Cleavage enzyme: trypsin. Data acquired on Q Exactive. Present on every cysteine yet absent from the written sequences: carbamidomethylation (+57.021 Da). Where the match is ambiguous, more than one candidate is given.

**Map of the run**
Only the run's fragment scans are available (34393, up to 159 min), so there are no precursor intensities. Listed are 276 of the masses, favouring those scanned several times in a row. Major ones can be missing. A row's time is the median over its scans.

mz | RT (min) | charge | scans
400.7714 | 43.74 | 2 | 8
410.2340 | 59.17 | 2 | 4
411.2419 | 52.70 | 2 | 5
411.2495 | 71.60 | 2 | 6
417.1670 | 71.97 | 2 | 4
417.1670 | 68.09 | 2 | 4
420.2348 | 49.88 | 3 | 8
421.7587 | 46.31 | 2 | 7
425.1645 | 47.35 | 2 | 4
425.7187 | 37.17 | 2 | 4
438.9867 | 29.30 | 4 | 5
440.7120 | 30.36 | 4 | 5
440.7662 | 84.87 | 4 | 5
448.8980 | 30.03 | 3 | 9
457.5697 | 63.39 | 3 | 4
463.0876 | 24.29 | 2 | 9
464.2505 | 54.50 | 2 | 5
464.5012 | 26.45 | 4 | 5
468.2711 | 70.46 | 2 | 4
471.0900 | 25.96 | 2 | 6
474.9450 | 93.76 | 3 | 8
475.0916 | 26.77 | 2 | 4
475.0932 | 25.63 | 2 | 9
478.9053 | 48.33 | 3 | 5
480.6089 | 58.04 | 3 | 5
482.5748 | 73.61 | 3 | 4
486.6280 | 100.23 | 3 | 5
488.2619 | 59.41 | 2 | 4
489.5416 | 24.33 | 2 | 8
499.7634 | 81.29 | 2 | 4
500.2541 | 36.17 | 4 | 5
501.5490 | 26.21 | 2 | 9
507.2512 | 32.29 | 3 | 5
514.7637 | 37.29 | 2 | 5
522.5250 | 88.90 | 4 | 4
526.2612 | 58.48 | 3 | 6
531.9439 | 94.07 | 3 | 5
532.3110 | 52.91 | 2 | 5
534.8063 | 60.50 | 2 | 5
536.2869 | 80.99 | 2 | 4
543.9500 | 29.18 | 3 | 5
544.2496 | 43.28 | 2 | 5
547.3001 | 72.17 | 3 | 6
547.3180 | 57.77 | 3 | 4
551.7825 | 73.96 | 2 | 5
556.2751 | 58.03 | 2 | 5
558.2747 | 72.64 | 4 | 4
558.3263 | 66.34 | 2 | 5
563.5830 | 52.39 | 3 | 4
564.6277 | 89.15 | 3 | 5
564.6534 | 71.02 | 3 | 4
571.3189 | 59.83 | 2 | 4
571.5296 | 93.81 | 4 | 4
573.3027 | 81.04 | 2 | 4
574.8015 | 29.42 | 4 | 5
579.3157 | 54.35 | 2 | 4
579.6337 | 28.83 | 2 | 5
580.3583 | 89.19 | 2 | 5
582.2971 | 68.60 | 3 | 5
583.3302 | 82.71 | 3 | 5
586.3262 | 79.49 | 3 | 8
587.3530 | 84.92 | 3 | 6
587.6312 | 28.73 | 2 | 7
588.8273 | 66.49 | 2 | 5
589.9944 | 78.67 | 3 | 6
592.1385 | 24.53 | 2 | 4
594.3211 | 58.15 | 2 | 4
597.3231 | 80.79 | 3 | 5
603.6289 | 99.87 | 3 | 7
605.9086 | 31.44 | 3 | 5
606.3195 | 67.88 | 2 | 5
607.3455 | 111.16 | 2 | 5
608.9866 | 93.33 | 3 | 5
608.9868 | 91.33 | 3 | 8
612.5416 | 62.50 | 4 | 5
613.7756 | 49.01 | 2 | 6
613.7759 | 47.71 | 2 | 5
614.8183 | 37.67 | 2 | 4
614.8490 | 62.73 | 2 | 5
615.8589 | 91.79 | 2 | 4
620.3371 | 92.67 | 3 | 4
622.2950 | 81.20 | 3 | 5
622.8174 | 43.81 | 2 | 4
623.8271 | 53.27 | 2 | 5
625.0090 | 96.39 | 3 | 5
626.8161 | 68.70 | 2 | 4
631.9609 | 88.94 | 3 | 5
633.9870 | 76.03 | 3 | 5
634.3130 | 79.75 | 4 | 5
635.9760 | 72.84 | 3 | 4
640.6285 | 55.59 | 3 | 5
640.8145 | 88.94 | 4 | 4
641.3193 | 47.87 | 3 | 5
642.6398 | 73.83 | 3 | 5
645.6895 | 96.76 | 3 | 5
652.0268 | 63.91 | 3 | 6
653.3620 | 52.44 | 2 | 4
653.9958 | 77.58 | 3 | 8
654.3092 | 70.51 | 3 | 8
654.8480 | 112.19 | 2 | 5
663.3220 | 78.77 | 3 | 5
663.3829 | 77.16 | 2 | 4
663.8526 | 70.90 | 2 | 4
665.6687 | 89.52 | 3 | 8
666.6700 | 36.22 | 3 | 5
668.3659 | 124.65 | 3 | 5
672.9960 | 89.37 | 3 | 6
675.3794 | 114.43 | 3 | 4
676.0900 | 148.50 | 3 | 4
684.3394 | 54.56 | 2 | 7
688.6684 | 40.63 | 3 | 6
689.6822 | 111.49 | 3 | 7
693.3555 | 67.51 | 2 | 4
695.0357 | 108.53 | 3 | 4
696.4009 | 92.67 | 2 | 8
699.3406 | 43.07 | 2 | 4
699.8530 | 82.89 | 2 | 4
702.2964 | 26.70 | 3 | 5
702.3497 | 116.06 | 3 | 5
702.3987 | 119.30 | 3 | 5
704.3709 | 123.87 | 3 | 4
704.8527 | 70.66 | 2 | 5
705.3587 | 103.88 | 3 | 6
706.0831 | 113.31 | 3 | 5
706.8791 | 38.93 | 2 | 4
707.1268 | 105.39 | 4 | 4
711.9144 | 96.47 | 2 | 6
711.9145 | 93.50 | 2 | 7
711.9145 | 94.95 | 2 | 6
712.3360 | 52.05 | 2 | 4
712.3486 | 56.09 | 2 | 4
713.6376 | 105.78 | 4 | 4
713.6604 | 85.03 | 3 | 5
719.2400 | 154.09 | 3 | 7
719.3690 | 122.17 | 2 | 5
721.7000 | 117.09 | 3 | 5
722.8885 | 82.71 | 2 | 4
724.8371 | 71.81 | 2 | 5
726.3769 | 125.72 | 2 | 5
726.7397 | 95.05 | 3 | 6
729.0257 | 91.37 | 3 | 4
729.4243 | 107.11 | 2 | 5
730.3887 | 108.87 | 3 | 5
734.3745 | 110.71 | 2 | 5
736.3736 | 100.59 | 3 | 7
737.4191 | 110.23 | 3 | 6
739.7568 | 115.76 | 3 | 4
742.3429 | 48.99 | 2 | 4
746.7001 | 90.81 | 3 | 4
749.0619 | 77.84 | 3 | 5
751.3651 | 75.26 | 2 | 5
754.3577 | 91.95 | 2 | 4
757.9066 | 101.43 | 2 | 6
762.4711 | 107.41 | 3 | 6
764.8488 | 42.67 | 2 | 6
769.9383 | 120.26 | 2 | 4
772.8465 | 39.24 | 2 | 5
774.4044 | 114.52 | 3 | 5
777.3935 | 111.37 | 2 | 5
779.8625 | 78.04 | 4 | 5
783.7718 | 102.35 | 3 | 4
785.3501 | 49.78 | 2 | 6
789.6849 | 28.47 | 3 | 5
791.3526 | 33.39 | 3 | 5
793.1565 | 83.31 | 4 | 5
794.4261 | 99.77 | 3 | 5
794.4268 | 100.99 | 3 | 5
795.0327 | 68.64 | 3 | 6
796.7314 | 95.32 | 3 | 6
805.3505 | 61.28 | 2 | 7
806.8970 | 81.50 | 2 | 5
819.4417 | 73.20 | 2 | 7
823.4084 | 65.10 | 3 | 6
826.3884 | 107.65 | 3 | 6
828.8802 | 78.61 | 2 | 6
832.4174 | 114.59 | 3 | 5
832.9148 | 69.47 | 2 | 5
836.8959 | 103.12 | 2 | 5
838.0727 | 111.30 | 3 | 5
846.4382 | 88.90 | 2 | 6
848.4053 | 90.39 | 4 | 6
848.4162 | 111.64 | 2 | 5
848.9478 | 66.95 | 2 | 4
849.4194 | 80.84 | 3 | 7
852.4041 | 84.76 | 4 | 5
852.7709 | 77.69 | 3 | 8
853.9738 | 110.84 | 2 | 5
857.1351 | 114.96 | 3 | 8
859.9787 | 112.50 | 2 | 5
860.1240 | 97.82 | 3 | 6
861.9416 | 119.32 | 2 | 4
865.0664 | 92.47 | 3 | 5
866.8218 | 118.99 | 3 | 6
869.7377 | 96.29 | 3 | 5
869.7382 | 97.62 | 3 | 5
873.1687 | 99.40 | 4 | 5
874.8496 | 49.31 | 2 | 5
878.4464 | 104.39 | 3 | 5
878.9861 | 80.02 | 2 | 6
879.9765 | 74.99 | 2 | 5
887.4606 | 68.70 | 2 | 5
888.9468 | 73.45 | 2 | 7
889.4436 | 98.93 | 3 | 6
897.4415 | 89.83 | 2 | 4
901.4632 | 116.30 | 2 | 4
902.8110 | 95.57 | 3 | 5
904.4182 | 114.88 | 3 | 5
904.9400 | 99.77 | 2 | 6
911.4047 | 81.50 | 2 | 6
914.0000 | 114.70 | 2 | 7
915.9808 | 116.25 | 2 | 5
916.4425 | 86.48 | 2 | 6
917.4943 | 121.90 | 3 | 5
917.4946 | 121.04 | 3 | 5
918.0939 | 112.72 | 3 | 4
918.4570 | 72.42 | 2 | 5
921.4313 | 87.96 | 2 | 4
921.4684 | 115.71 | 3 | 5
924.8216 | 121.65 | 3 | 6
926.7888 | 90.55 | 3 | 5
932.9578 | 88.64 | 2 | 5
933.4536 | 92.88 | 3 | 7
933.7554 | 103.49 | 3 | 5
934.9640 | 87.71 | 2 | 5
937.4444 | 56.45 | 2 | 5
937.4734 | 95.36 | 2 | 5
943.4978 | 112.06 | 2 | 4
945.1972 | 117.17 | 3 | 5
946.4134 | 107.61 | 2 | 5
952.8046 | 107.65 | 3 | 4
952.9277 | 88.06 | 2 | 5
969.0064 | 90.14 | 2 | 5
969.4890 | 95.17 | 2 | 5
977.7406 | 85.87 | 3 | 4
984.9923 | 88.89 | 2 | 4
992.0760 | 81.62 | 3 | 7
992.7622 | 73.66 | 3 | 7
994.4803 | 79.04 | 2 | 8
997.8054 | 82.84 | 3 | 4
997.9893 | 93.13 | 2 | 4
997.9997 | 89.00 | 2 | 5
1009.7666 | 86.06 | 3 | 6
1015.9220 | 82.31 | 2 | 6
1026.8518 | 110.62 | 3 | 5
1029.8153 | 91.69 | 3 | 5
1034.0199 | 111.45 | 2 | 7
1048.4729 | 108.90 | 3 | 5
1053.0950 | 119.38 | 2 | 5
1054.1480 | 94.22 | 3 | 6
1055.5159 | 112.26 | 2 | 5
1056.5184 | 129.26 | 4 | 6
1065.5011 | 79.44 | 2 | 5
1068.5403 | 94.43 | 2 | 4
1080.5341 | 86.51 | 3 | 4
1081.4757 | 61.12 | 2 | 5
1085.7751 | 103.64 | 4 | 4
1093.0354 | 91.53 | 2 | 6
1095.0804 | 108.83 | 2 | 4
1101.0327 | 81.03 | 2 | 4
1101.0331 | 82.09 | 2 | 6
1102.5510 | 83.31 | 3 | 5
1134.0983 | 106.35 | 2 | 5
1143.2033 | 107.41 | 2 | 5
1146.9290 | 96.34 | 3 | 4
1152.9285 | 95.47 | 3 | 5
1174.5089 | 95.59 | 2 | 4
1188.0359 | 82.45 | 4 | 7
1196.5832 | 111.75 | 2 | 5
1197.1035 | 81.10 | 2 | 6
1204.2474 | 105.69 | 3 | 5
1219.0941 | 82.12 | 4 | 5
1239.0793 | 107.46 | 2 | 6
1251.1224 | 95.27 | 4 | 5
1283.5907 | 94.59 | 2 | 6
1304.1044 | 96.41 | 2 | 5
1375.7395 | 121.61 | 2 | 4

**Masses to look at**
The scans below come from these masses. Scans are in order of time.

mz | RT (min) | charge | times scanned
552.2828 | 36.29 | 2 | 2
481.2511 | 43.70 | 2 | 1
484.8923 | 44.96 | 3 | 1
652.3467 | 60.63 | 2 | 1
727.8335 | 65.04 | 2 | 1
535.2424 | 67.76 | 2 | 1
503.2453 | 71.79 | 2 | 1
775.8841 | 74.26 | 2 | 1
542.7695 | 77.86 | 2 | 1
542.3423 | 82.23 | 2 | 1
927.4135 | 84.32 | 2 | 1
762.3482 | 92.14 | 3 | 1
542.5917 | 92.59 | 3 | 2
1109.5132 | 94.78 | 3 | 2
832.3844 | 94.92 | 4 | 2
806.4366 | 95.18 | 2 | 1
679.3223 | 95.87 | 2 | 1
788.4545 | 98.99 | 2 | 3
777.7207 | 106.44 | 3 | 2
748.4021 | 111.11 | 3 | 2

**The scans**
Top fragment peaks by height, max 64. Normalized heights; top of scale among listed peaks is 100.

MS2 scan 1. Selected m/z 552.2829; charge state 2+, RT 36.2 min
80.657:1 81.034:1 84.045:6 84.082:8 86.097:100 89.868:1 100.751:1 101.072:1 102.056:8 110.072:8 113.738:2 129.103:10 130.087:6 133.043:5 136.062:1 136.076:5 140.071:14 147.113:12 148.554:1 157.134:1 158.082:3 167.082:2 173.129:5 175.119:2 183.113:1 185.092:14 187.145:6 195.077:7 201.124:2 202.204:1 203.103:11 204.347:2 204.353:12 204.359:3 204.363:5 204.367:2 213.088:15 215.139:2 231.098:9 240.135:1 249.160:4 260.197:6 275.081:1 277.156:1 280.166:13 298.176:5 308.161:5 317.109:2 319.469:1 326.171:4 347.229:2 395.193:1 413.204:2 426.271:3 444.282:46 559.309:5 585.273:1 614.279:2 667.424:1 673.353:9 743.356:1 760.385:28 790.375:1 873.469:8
First choice: ETLSNDPSLK [99%]
Assignments: 84.045 is imm. E-H2O; 84.082 is imm. K-NH3; 86.097 is imm. L/I; 102.056 is a1; 129.103 is y1-H2O; 130.087 is y1-NH3; 147.113 is y1; 167.082 is internal PS-H2O; 173.129 is internal LS-CO; 183.113 is internal LS-H2O; 185.092 is internal PS; 187.145 is internal TL-CO; 201.124 is internal LS; 203.103 is a2; 213.088 is b2-H2O; 215.139 is internal TL; 231.098 is b2; 260.197 is y2; 280.166 is internal PSL-H2O; 298.176 is internal PSL; 317.109 is internal SND; 326.171 is b3-H2O; 347.229 is y3; 413.204 is b4-H2O; 426.271 is y4-H2O; 444.282 is y4; 559.309 is y5; 673.353 is y6; 743.356 is y7-NH3; 760.385 is y7; 873.469 is y8

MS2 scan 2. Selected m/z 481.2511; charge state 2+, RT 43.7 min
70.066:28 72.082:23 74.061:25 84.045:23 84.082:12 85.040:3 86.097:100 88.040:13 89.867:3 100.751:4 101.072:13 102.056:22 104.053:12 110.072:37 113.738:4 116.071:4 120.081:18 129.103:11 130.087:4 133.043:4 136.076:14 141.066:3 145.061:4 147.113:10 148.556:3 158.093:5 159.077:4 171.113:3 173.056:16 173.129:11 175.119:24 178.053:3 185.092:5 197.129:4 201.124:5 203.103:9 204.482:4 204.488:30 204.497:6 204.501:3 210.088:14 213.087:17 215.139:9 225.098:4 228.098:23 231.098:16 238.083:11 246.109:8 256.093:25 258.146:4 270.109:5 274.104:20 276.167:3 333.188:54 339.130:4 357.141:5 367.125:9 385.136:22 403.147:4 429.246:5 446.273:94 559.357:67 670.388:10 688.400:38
First choice: DGTEILGTR [99%]
Assignments: 74.061 is imm. T; 84.045 is imm. E-H2O; 86.097 is imm. L/I; 88.040 is a1; 102.056 is imm. E; 141.066 is internal GT-H2O; 145.061 is a2; 158.093 is y1-NH3; 159.077 is internal GT; 171.113 is internal LG; 173.056 is b2; 175.119 is y1; 203.103 is internal TE-CO; 213.087 is internal TE-H2O; 231.098 is internal TE; 246.109 is a3; 256.093 is b3-H2O; 274.104 is b3; 276.167 is y2; 333.188 is y3; 385.136 is b4-H2O; 403.147 is b4; 429.246 is y4-NH3; 446.273 is y4; 559.357 is y5; 670.388 is y6-H2O; 688.400 is y6

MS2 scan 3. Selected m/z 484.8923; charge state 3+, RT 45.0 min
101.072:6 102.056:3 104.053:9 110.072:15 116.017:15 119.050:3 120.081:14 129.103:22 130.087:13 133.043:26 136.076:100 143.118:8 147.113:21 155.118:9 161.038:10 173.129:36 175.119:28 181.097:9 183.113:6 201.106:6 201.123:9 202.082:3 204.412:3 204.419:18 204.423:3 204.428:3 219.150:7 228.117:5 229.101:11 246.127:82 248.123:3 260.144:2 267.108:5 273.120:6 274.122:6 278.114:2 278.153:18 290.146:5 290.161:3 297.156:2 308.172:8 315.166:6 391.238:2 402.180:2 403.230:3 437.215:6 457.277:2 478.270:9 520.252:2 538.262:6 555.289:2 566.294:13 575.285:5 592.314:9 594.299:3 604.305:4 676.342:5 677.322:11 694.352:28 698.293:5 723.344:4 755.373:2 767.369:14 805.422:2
First choice: GIHETCYNSIMK [99%]
Assignments: 102.056 is imm. E; 104.053 is imm. M; 110.072 is imm. H; 129.103 is y1-H2O; 130.087 is y1-NH3; 133.043 is imm. C(cam); 136.076 is imm. Y; 143.118 is a2; 147.113 is y1; 260.144 is y2-H2O; 278.153 is y2; 290.161 is b3-H2O; 297.156 is internal NSI-H2O; 308.172 is b3; 315.166 is internal NSI; 391.238 is y3; 437.215 is b4; 478.270 is y4; 520.252 is b5-H2O; 538.262 is b5; 575.285 is y5-NH3; 592.314 is y5; 698.293 is b6; 755.373 is y6

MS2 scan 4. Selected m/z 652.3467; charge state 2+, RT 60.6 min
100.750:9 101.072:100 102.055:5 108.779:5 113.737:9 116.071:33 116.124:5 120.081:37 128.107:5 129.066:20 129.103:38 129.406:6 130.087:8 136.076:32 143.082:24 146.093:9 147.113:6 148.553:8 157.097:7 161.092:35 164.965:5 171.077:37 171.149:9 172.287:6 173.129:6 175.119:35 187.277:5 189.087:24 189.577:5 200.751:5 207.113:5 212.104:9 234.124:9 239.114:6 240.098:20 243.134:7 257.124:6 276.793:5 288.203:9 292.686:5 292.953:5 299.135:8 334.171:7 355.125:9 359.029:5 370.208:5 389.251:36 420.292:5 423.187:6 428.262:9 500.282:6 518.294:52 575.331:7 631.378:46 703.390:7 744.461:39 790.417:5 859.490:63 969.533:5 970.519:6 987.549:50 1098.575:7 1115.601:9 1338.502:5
First choice: STQQDLIETIR [99%]
Assignments: 101.072 is imm. Q; 102.055 is imm. E; 161.092 is a2; 171.077 is b2-H2O; 175.119 is y1; 189.087 is b2; 243.134 is internal IE; 257.124 is internal QQ; 288.203 is y2; 299.135 is b3-H2O; 389.251 is y3; 500.282 is y4-H2O; 518.294 is y4; 631.378 is y5; 744.461 is y6; 859.490 is y7; 969.533 is y8-H2O; 970.519 is y8-NH3; 987.549 is y8; 1098.575 is y9-NH3; 1115.601 is y9

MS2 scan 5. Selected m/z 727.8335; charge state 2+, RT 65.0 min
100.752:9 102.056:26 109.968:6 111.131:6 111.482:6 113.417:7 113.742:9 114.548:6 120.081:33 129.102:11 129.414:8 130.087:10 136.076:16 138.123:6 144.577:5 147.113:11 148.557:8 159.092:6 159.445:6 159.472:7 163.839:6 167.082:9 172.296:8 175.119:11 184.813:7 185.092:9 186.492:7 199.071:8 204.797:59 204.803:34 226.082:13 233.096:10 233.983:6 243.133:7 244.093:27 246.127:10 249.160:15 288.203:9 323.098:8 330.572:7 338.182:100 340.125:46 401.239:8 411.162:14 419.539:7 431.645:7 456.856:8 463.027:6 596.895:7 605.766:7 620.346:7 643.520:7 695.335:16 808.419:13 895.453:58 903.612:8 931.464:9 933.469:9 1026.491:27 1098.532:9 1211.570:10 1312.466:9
First choice: ENNAMSLELDYR [99%]
Assignments: 102.056 is a1; 136.076 is imm. Y; 175.119 is y1; 226.082 is b2-H2O; 243.133 is internal LE; 244.093 is b2; 338.182 is y2; 340.125 is b3-H2O; 411.162 is b4-H2O; 695.335 is y5; 808.419 is y6; 895.453 is y7; 1026.491 is y8; 1211.570 is y10

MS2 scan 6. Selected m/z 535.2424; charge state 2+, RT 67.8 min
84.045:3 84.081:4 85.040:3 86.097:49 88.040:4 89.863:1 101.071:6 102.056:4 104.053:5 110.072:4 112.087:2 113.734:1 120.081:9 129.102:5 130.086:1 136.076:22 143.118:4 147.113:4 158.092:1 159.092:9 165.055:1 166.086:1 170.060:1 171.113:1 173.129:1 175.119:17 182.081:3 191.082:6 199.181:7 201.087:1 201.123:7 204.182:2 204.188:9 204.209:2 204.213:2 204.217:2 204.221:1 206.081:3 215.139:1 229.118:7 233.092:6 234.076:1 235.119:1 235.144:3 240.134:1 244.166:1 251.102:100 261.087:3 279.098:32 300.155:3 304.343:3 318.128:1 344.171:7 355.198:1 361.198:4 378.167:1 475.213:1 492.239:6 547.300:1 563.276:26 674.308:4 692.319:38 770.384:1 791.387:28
First choice: DYVEAMWR [99%]
Assignments: 84.045 is imm. E-H2O; 88.040 is a1; 102.056 is imm. E; 104.053 is imm. M; 112.087 is imm. R-NH3; 136.076 is imm. Y; 158.092 is y1-NH3; 159.092 is imm. W; 175.119 is y1; 201.087 is internal EA; 201.123 is internal VE-CO; 229.118 is internal VE; 251.102 is a2; 261.087 is b2-H2O; 279.098 is b2; 300.155 is internal VEA; 318.128 is internal MW; 344.171 is y2-NH3; 361.198 is y2; 378.167 is b3; 475.213 is y3-NH3; 492.239 is y3; 563.276 is y4; 674.308 is y5-H2O; 692.319 is y5; 791.387 is y6

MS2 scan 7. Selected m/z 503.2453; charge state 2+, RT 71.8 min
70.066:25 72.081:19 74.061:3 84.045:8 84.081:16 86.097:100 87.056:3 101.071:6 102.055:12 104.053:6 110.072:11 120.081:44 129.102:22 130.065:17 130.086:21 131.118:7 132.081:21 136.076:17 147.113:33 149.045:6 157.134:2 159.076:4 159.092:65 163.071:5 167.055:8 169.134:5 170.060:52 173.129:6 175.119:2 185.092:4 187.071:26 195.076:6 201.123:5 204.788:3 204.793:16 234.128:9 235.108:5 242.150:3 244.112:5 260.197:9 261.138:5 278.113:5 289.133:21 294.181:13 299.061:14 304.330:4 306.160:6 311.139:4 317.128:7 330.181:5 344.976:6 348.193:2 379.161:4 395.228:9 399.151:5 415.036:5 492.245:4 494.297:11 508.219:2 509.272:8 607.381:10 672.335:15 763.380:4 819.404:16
First choice: WFYNTFK [99%]
Assignments: 74.061 is imm. T; 84.081 is imm. K-NH3; 87.056 is imm. N; 120.081 is imm. F; 129.102 is y1-H2O; 130.086 is y1-NH3; 136.076 is imm. Y; 147.113 is y1; 159.092 is imm. W; 294.181 is y2; 306.160 is a2; 379.161 is internal YNT; 395.228 is y3; 492.245 is y4-NH3; 509.272 is y4; 672.335 is y5; 819.404 is y6

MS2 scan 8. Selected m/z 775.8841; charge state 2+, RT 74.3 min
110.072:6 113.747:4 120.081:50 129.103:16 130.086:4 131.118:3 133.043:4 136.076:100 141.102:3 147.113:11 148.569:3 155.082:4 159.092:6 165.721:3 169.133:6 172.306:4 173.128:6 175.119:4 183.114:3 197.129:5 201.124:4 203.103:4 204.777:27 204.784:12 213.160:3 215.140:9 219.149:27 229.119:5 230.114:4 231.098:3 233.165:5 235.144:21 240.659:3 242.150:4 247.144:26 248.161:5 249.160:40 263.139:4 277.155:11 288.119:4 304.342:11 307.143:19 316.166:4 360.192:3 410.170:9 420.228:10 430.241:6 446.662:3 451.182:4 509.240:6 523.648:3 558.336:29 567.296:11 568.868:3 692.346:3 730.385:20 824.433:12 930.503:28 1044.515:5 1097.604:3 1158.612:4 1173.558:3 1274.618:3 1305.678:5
First choice: YLTEGYSAVFICK [99%]
Assignments: 120.081 is imm. F; 129.103 is y1-H2O; 130.086 is y1-NH3; 133.043 is imm. C(cam); 136.076 is imm. Y; 147.113 is y1; 197.129 is internal LT-H2O; 203.103 is internal TE-CO; 215.140 is internal LT; 219.149 is internal VF-CO; 231.098 is internal TE; 247.144 is internal VF; 249.160 is a2; 277.155 is b2; 288.119 is internal TEG; 307.143 is y2; 360.192 is b3-H2O; 420.228 is y3; 451.182 is internal TEGY; 567.296 is y4; 824.433 is y7; 1044.515 is y9; 1173.558 is y10; 1274.618 is y11

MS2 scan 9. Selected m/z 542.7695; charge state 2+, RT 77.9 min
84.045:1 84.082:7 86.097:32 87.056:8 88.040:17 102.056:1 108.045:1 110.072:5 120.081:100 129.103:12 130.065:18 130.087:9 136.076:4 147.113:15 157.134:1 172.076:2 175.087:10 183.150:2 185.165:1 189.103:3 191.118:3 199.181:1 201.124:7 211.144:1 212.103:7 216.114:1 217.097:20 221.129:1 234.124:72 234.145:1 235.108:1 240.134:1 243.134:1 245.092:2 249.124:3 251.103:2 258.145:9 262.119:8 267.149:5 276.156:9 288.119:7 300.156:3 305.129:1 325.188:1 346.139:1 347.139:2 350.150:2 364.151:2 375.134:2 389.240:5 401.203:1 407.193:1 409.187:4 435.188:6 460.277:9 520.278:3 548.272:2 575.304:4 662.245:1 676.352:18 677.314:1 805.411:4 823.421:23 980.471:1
First choice: NFFTDALEK [99%]
Assignments: 84.045 is imm. E-H2O; 84.082 is imm. K-NH3; 86.097 is imm. L/I; 87.056 is a1; 88.040 is imm. D; 102.056 is imm. E; 120.081 is imm. F; 129.103 is y1-H2O; 130.087 is y1-NH3; 147.113 is y1; 221.129 is internal FT-CO; 234.124 is a2; 243.134 is internal LE; 245.092 is b2-NH3; 249.124 is internal FT; 258.145 is y2-H2O; 262.119 is b2; 276.156 is y2; 288.119 is internal TDA; 300.156 is internal DAL; 346.139 is internal FTD-H2O; 364.151 is internal FTD; 389.240 is y3; 401.203 is internal TDAL; 409.187 is b3; 435.188 is internal FTDA; 460.277 is y4; 575.304 is y5; 676.352 is y6; 805.411 is y7-H2O; 823.421 is y7

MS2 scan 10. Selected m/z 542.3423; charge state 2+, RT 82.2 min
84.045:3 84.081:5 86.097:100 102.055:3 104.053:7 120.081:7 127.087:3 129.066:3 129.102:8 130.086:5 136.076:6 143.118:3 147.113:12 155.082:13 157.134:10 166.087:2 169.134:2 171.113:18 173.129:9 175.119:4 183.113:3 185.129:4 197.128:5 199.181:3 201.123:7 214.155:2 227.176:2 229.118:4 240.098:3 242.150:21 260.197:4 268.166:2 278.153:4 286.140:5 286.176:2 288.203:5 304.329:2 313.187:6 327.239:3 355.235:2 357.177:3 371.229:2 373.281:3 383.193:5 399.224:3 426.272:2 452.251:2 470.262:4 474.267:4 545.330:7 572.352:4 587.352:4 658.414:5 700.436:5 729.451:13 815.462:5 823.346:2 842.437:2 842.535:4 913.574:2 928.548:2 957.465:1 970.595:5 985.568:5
First choice: IGAIAIGDLIK [99%]
Assignments: 84.081 is imm. K-NH3; 86.097 is imm. L/I; 129.066 is internal GA; 129.102 is y1-H2O; 130.086 is y1-NH3; 143.118 is a2; 147.113 is y1; 157.134 is internal AI-CO; 171.113 is b2; 185.129 is internal AI; 199.181 is internal LI-CO; 201.123 is internal DL-CO; 214.155 is a3; 227.176 is internal LI; 229.118 is internal DL; 242.150 is b3; 260.197 is y2; 286.140 is internal IGD; 313.187 is internal GAIA; 327.239 is a4; 355.235 is b4; 357.177 is internal AIGD; 373.281 is y3; 399.224 is internal IGDL; 426.272 is b5; 545.330 is y5; 658.414 is y6; 729.451 is y7; 842.535 is y8; 913.574 is y9; 970.595 is y10

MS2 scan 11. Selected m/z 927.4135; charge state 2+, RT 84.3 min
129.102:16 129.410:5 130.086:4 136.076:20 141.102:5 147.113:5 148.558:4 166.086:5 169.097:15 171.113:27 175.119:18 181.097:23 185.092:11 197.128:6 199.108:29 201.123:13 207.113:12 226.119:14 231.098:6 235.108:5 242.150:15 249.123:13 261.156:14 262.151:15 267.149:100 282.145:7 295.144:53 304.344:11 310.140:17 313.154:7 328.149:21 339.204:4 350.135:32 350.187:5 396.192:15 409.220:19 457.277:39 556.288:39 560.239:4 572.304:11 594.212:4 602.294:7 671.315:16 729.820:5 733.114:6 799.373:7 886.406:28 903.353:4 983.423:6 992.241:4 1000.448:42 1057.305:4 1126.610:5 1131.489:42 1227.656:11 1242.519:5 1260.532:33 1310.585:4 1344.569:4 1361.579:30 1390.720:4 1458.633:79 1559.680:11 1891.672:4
First choice: FFTPTEMNSQDFFSR [99%]
Assignments: 171.113 is internal TP-CO; 175.119 is y1; 181.097 is internal TP-H2O; 199.108 is internal TP; 207.113 is internal FS-CO; 231.098 is internal TE; 235.108 is internal FS; 249.123 is internal FT; 262.151 is y2; 267.149 is a2; 295.144 is b2; 310.140 is internal PTE-H2O; 328.149 is internal PTE; 396.192 is b3; 409.220 is y3; 556.288 is y4; 671.315 is y5; 729.820 is y12++; 799.373 is y6; 886.406 is y7; 983.423 is y8-NH3; 1000.448 is y8; 1131.489 is y9; 1242.519 is y10-H2O; 1260.532 is y10; 1361.579 is y11; 1458.633 is y12; 1559.680 is y13

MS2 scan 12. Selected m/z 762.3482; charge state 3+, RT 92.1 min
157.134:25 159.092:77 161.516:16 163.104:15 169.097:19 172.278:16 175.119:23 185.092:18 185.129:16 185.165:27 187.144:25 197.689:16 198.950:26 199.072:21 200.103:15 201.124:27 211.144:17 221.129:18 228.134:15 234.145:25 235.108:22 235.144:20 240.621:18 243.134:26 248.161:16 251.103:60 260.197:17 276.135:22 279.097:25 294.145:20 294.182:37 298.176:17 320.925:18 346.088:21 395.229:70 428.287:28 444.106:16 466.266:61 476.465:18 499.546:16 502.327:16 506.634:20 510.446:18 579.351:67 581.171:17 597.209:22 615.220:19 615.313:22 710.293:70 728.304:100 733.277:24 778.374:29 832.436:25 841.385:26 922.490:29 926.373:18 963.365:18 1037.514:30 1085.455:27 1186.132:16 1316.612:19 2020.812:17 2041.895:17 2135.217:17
First choice: HTCESIIEDYDDDIIATFK [99%]
Assignments: 294.182 is y2; 346.088 is internal DDD; 395.229 is y3; 466.266 is y4; 579.351 is y5; 597.209 is b5-H2O; 615.220 is b5; 710.293 is b6-H2O; 728.304 is b6; 841.385 is b7; 922.490 is y8; 1037.514 is y9; 1085.455 is b9

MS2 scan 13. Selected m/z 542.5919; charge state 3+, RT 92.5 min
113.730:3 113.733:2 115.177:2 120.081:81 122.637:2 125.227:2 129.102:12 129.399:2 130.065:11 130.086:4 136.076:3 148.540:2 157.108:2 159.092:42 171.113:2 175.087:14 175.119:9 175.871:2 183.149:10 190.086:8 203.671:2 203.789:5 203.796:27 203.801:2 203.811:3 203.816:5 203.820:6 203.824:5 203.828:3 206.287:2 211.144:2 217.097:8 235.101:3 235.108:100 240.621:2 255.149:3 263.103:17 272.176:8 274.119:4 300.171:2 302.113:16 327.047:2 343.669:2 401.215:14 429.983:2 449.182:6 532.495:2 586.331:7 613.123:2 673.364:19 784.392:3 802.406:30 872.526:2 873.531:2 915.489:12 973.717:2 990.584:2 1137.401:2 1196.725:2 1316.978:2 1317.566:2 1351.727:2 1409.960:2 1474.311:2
First choice: DFFDWLESGKPER [99%]
Assignments: 120.081 is imm. F; 157.108 is y1-H2O; 159.092 is imm. W; 175.119 is y1; 235.108 is a2; 263.103 is b2; 272.176 is internal WL-CO; 274.119 is internal DW-CO; 300.171 is internal WL; 302.113 is internal DW; 401.215 is y3; 449.182 is internal FDW; 586.331 is y5; 673.364 is y6; 784.392 is y7-H2O; 802.406 is y7; 915.489 is y8

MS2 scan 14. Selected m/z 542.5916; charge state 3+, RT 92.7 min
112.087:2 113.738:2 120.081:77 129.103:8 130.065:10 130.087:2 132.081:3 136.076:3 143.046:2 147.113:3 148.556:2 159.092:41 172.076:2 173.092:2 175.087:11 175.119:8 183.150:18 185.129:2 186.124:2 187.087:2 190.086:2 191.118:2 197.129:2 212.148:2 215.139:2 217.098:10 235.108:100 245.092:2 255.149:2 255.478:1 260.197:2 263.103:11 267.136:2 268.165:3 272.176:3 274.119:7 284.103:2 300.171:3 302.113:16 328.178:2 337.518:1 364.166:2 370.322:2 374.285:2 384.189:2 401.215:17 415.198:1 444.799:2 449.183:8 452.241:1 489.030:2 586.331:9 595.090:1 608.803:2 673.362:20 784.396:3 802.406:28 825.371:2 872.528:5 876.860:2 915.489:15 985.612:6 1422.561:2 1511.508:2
The same precursor as scan 13 and at about the same time. Shared peaks include that scan's b2, y1, y3, y5, y6, y7 and y8.
First choice: DFFDWLESGKPER [99%]
Assignments: 112.087 is imm. R-NH3; 120.081 is imm. F; 159.092 is imm. W; 175.119 is y1; 186.124 is internal GK; 235.108 is a2; 245.092 is b2-H2O; 263.103 is b2; 272.176 is internal WL-CO; 274.119 is internal DW-CO; 300.171 is internal WL; 302.113 is internal DW; 328.178 is y6-H2O++; 384.189 is y3-NH3; 401.215 is y3; 415.198 is internal DWL; 449.183 is internal FDW; 586.331 is y5; 608.803 is y10++; 673.362 is y6; 784.396 is y7-H2O; 802.406 is y7; 915.489 is y8

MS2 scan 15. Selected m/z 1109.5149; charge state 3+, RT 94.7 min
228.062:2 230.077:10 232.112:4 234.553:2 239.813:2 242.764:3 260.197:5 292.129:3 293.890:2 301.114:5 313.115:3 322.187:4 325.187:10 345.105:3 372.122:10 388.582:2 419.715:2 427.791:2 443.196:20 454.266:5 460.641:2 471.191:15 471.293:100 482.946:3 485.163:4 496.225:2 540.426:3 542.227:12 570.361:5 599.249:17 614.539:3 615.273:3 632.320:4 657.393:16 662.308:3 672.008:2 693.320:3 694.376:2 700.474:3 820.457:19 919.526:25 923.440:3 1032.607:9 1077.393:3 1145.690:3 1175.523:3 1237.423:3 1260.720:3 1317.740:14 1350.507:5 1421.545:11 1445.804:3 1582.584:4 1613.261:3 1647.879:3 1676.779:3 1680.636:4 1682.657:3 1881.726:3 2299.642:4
First choice: NDDSDMVYHCLACVSNQGDLIVYSVPNLK [99%]
Assignments: 230.077 is b2; 260.197 is y2; 301.114 is internal QGD; 325.187 is internal PNL; 345.105 is b3; 454.266 is y4-NH3; 471.293 is y4; 570.361 is y5; 657.393 is y6; 820.457 is y7; 919.526 is y8; 1032.607 is y9; 1077.393 is b9; 1145.690 is y10; 1237.423 is b10; 1260.720 is y11; 1317.740 is y12; 1350.507 is b11; 1421.545 is b12; 1445.804 is y13; 1680.636 is b14; 1881.726 is b16

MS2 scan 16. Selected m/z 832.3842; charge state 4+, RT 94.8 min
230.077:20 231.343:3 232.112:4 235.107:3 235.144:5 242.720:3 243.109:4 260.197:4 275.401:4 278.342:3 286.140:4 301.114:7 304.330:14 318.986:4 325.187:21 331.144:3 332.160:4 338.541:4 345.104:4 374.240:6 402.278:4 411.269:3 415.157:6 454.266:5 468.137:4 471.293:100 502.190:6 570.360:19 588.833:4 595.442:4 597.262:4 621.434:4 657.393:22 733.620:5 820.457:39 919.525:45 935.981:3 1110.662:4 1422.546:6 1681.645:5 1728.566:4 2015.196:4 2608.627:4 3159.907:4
The same neutral mass as scan 15, in a different charge state and at about the same time. The peaks in common include that scan's b2, b3, y2, y4, y5, y6, y7 and y8.
First choice: NDDSDMVYHCLACVSNQGDLIVYSVPNLK [90%]
Assignments: 230.077 is b2; 243.109 is internal NQ; 260.197 is y2; 286.140 is internal GDL; 301.114 is internal QGD; 325.187 is internal PNL; 331.144 is internal ACV; 345.104 is b3; 374.240 is y3; 415.157 is internal NQGD; 454.266 is y4-NH3; 471.293 is y4; 570.360 is y5; 657.393 is y6; 820.457 is y7; 919.525 is y8

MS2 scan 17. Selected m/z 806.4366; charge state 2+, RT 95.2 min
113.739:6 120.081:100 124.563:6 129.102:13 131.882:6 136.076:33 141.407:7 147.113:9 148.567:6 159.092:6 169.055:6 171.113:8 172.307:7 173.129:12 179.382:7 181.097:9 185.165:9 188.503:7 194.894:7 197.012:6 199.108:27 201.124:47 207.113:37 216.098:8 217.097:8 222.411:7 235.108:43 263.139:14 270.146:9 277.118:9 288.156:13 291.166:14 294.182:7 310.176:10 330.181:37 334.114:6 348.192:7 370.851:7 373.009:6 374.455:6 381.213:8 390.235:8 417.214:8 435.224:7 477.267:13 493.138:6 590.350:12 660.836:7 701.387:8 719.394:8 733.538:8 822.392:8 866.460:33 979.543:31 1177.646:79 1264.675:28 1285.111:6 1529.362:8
First choice: FSISPTLFELSVGSK [75%] or anything else [25%]
Assignments: 120.081 is imm. F; 129.102 is y1-H2O; 147.113 is y1; 171.113 is internal PT-CO; 173.129 is internal SI-CO; 181.097 is internal PT-H2O; 199.108 is internal PT; 201.124 is internal SI; 207.113 is a2; 217.097 is b2-H2O; 235.108 is b2; 270.146 is internal SIS-H2O; 277.118 is internal FE; 288.156 is internal SIS; 291.166 is y3; 330.181 is b3-H2O; 348.192 is b3; 390.235 is y4; 417.214 is b4-H2O; 435.224 is b4; 477.267 is y5; 590.350 is y6; 701.387 is y7-H2O; 719.394 is y7; 866.460 is y8; 979.543 is y9; 1177.646 is y11; 1264.675 is y12

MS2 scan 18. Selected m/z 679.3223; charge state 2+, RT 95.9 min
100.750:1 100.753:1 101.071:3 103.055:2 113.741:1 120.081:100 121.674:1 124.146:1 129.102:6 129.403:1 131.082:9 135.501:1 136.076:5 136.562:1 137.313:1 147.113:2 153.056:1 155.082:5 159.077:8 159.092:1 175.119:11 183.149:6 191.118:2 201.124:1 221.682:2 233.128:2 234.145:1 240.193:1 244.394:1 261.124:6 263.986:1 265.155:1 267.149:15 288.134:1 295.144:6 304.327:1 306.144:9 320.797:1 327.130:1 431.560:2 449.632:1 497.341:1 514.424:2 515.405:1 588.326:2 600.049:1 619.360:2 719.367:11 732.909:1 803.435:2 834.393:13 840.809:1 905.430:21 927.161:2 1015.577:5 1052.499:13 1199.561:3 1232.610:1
First choice: SAFFADMNWLR [99%]
Assignments: 120.081 is imm. F; 131.082 is a2; 159.077 is b2; 159.092 is imm. W; 175.119 is y1; 267.149 is internal FF-CO; 288.134 is b3-H2O; 295.144 is internal FF; 306.144 is b3; 588.326 is y4; 719.367 is y5; 834.393 is y6; 905.430 is y7; 1052.499 is y8; 1199.561 is y9

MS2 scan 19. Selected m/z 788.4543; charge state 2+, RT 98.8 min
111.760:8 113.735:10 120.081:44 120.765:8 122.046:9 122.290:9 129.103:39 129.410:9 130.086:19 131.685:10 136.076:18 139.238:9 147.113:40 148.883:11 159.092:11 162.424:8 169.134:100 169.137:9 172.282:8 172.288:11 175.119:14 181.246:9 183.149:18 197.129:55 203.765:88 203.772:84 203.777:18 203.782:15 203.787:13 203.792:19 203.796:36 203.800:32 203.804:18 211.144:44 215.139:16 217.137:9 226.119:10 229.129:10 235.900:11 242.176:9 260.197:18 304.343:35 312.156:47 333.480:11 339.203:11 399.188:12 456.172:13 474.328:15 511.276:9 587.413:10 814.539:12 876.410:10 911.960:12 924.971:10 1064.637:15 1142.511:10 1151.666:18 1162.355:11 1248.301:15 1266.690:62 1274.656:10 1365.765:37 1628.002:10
First choice: IPVDSYSNILTLLK [99%]
Assignments: 129.103 is y1-H2O; 130.086 is y1-NH3; 136.076 is imm. Y; 147.113 is y1; 183.149 is a2; 211.144 is b2; 260.197 is y2; 312.156 is internal PVD; 399.188 is internal PVDS; 474.328 is y4; 587.413 is y5; 814.539 is y7; 876.410 is b8; 1064.637 is y9; 1151.666 is y10; 1266.690 is y11; 1365.765 is y12

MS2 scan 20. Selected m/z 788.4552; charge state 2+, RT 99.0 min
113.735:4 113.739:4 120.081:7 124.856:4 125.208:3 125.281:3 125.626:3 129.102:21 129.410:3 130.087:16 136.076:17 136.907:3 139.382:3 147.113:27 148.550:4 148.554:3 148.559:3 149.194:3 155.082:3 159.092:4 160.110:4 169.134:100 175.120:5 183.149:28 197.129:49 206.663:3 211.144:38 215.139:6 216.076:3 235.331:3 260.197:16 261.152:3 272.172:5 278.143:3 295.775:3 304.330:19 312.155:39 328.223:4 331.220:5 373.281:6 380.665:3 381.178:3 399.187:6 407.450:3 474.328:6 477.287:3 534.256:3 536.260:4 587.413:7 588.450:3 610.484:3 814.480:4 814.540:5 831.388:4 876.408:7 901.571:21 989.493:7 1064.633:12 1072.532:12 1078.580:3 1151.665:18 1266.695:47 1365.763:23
Same precursor as scan 19 and at about the same time. The peaks in common include that scan's y2, y4, y5, y7, y9, y10, y11 and y12.
First choice: IPVDSYSNILTLLK [99%]
Assignments: 129.102 is y1-H2O; 130.087 is y1-NH3; 136.076 is imm. Y; 147.113 is y1; 169.134 is internal PV-CO; 183.149 is a2; 197.129 is internal PV; 211.144 is b2; 215.139 is internal LT; 260.197 is y2; 312.155 is internal PVD; 328.223 is internal ILT; 373.281 is y3; 399.187 is internal PVDS; 474.328 is y4; 587.413 is y5; 814.540 is y7; 876.408 is b8; 901.571 is y8; 989.493 is b9; 1064.633 is y9; 1151.665 is y10; 1266.695 is y11; 1365.763 is y12

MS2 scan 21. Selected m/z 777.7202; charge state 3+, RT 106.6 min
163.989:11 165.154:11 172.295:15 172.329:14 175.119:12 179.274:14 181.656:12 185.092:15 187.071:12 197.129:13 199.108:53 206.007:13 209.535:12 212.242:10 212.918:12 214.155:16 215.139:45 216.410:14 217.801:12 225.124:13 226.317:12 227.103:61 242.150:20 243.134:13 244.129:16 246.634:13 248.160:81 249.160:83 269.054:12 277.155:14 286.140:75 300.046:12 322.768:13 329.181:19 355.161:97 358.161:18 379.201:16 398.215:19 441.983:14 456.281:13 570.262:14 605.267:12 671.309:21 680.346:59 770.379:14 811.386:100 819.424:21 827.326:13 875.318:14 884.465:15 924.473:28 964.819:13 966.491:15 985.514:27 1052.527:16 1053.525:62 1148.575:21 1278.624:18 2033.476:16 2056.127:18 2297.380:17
First choice: YLGKEEVFSPEQIMGMLMTK [99%]
Assignments: 248.160 is y2; 249.160 is a2; 277.155 is b2; 355.161 is internal PEQ; 358.161 is internal EEV; 379.201 is y3; 680.346 is y6; 811.386 is y7; 819.424 is b7; 924.473 is y8; 966.491 is b8; 1052.527 is y9; 1053.525 is b9; 1278.624 is y11

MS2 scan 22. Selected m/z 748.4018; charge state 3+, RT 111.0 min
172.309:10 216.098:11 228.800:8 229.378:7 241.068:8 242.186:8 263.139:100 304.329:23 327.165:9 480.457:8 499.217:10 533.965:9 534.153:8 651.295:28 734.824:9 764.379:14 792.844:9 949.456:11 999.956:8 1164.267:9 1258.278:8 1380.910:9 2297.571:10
First choice: KIPGATGDLSQLLNAICCAIK [60%] or anything else [40%]
Assignments: 242.186 is b2; 651.295 is y5; 764.379 is y6; 949.456 is y8

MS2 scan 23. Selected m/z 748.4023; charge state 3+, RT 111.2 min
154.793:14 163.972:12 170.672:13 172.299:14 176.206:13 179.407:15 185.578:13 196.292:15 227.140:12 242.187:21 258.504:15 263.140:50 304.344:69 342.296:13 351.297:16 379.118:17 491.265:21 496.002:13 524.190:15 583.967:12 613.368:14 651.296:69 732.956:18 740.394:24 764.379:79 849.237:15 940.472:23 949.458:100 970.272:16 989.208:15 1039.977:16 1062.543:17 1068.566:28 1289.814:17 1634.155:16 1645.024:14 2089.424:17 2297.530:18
First choice: KIPGATGDLSQLLNAICCAIK [90%]
Assignments: 242.187 is b2; 491.265 is y4; 651.296 is y5; 740.394 is b8; 764.379 is y6; 949.458 is y8; 1062.543 is y9; 1068.566 is b11

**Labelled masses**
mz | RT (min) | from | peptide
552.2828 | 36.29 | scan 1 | ETLSNDPSLK
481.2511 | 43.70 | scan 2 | DGTEILGTR
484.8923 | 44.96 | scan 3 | GIHETCYNSIMK
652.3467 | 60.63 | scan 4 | STQQDLIETIR
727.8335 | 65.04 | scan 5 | ENNAMSLELDYR
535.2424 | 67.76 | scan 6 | DYVEAMWR
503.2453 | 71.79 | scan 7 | WFYNTFK
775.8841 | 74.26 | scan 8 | YLTEGYSAVFICK
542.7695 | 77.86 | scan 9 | NFFTDALEK
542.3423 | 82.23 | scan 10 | IGAIAIGDLIK
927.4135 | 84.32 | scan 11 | FFTPTEMNSQDFFSR
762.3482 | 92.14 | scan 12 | HTCESIIEDYDDDIIATFK
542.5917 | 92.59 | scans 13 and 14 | DFFDWLESGKPER
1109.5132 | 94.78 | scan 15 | NDDSDMVYHCLACVSNQGDLIVYSVPNLK
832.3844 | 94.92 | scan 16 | NDDSDMVYHCLACVSNQGDLIVYSVPNLK
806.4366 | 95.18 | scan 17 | FSISPTLFELSVGSK (uncertain)
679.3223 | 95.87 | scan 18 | SAFFADMNWLR
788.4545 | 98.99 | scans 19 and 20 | IPVDSYSNILTLLK
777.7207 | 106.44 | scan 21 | YLGKEEVFSPEQIMGMLMTK
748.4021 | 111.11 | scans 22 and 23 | KIPGATGDLSQLLNAICCAIK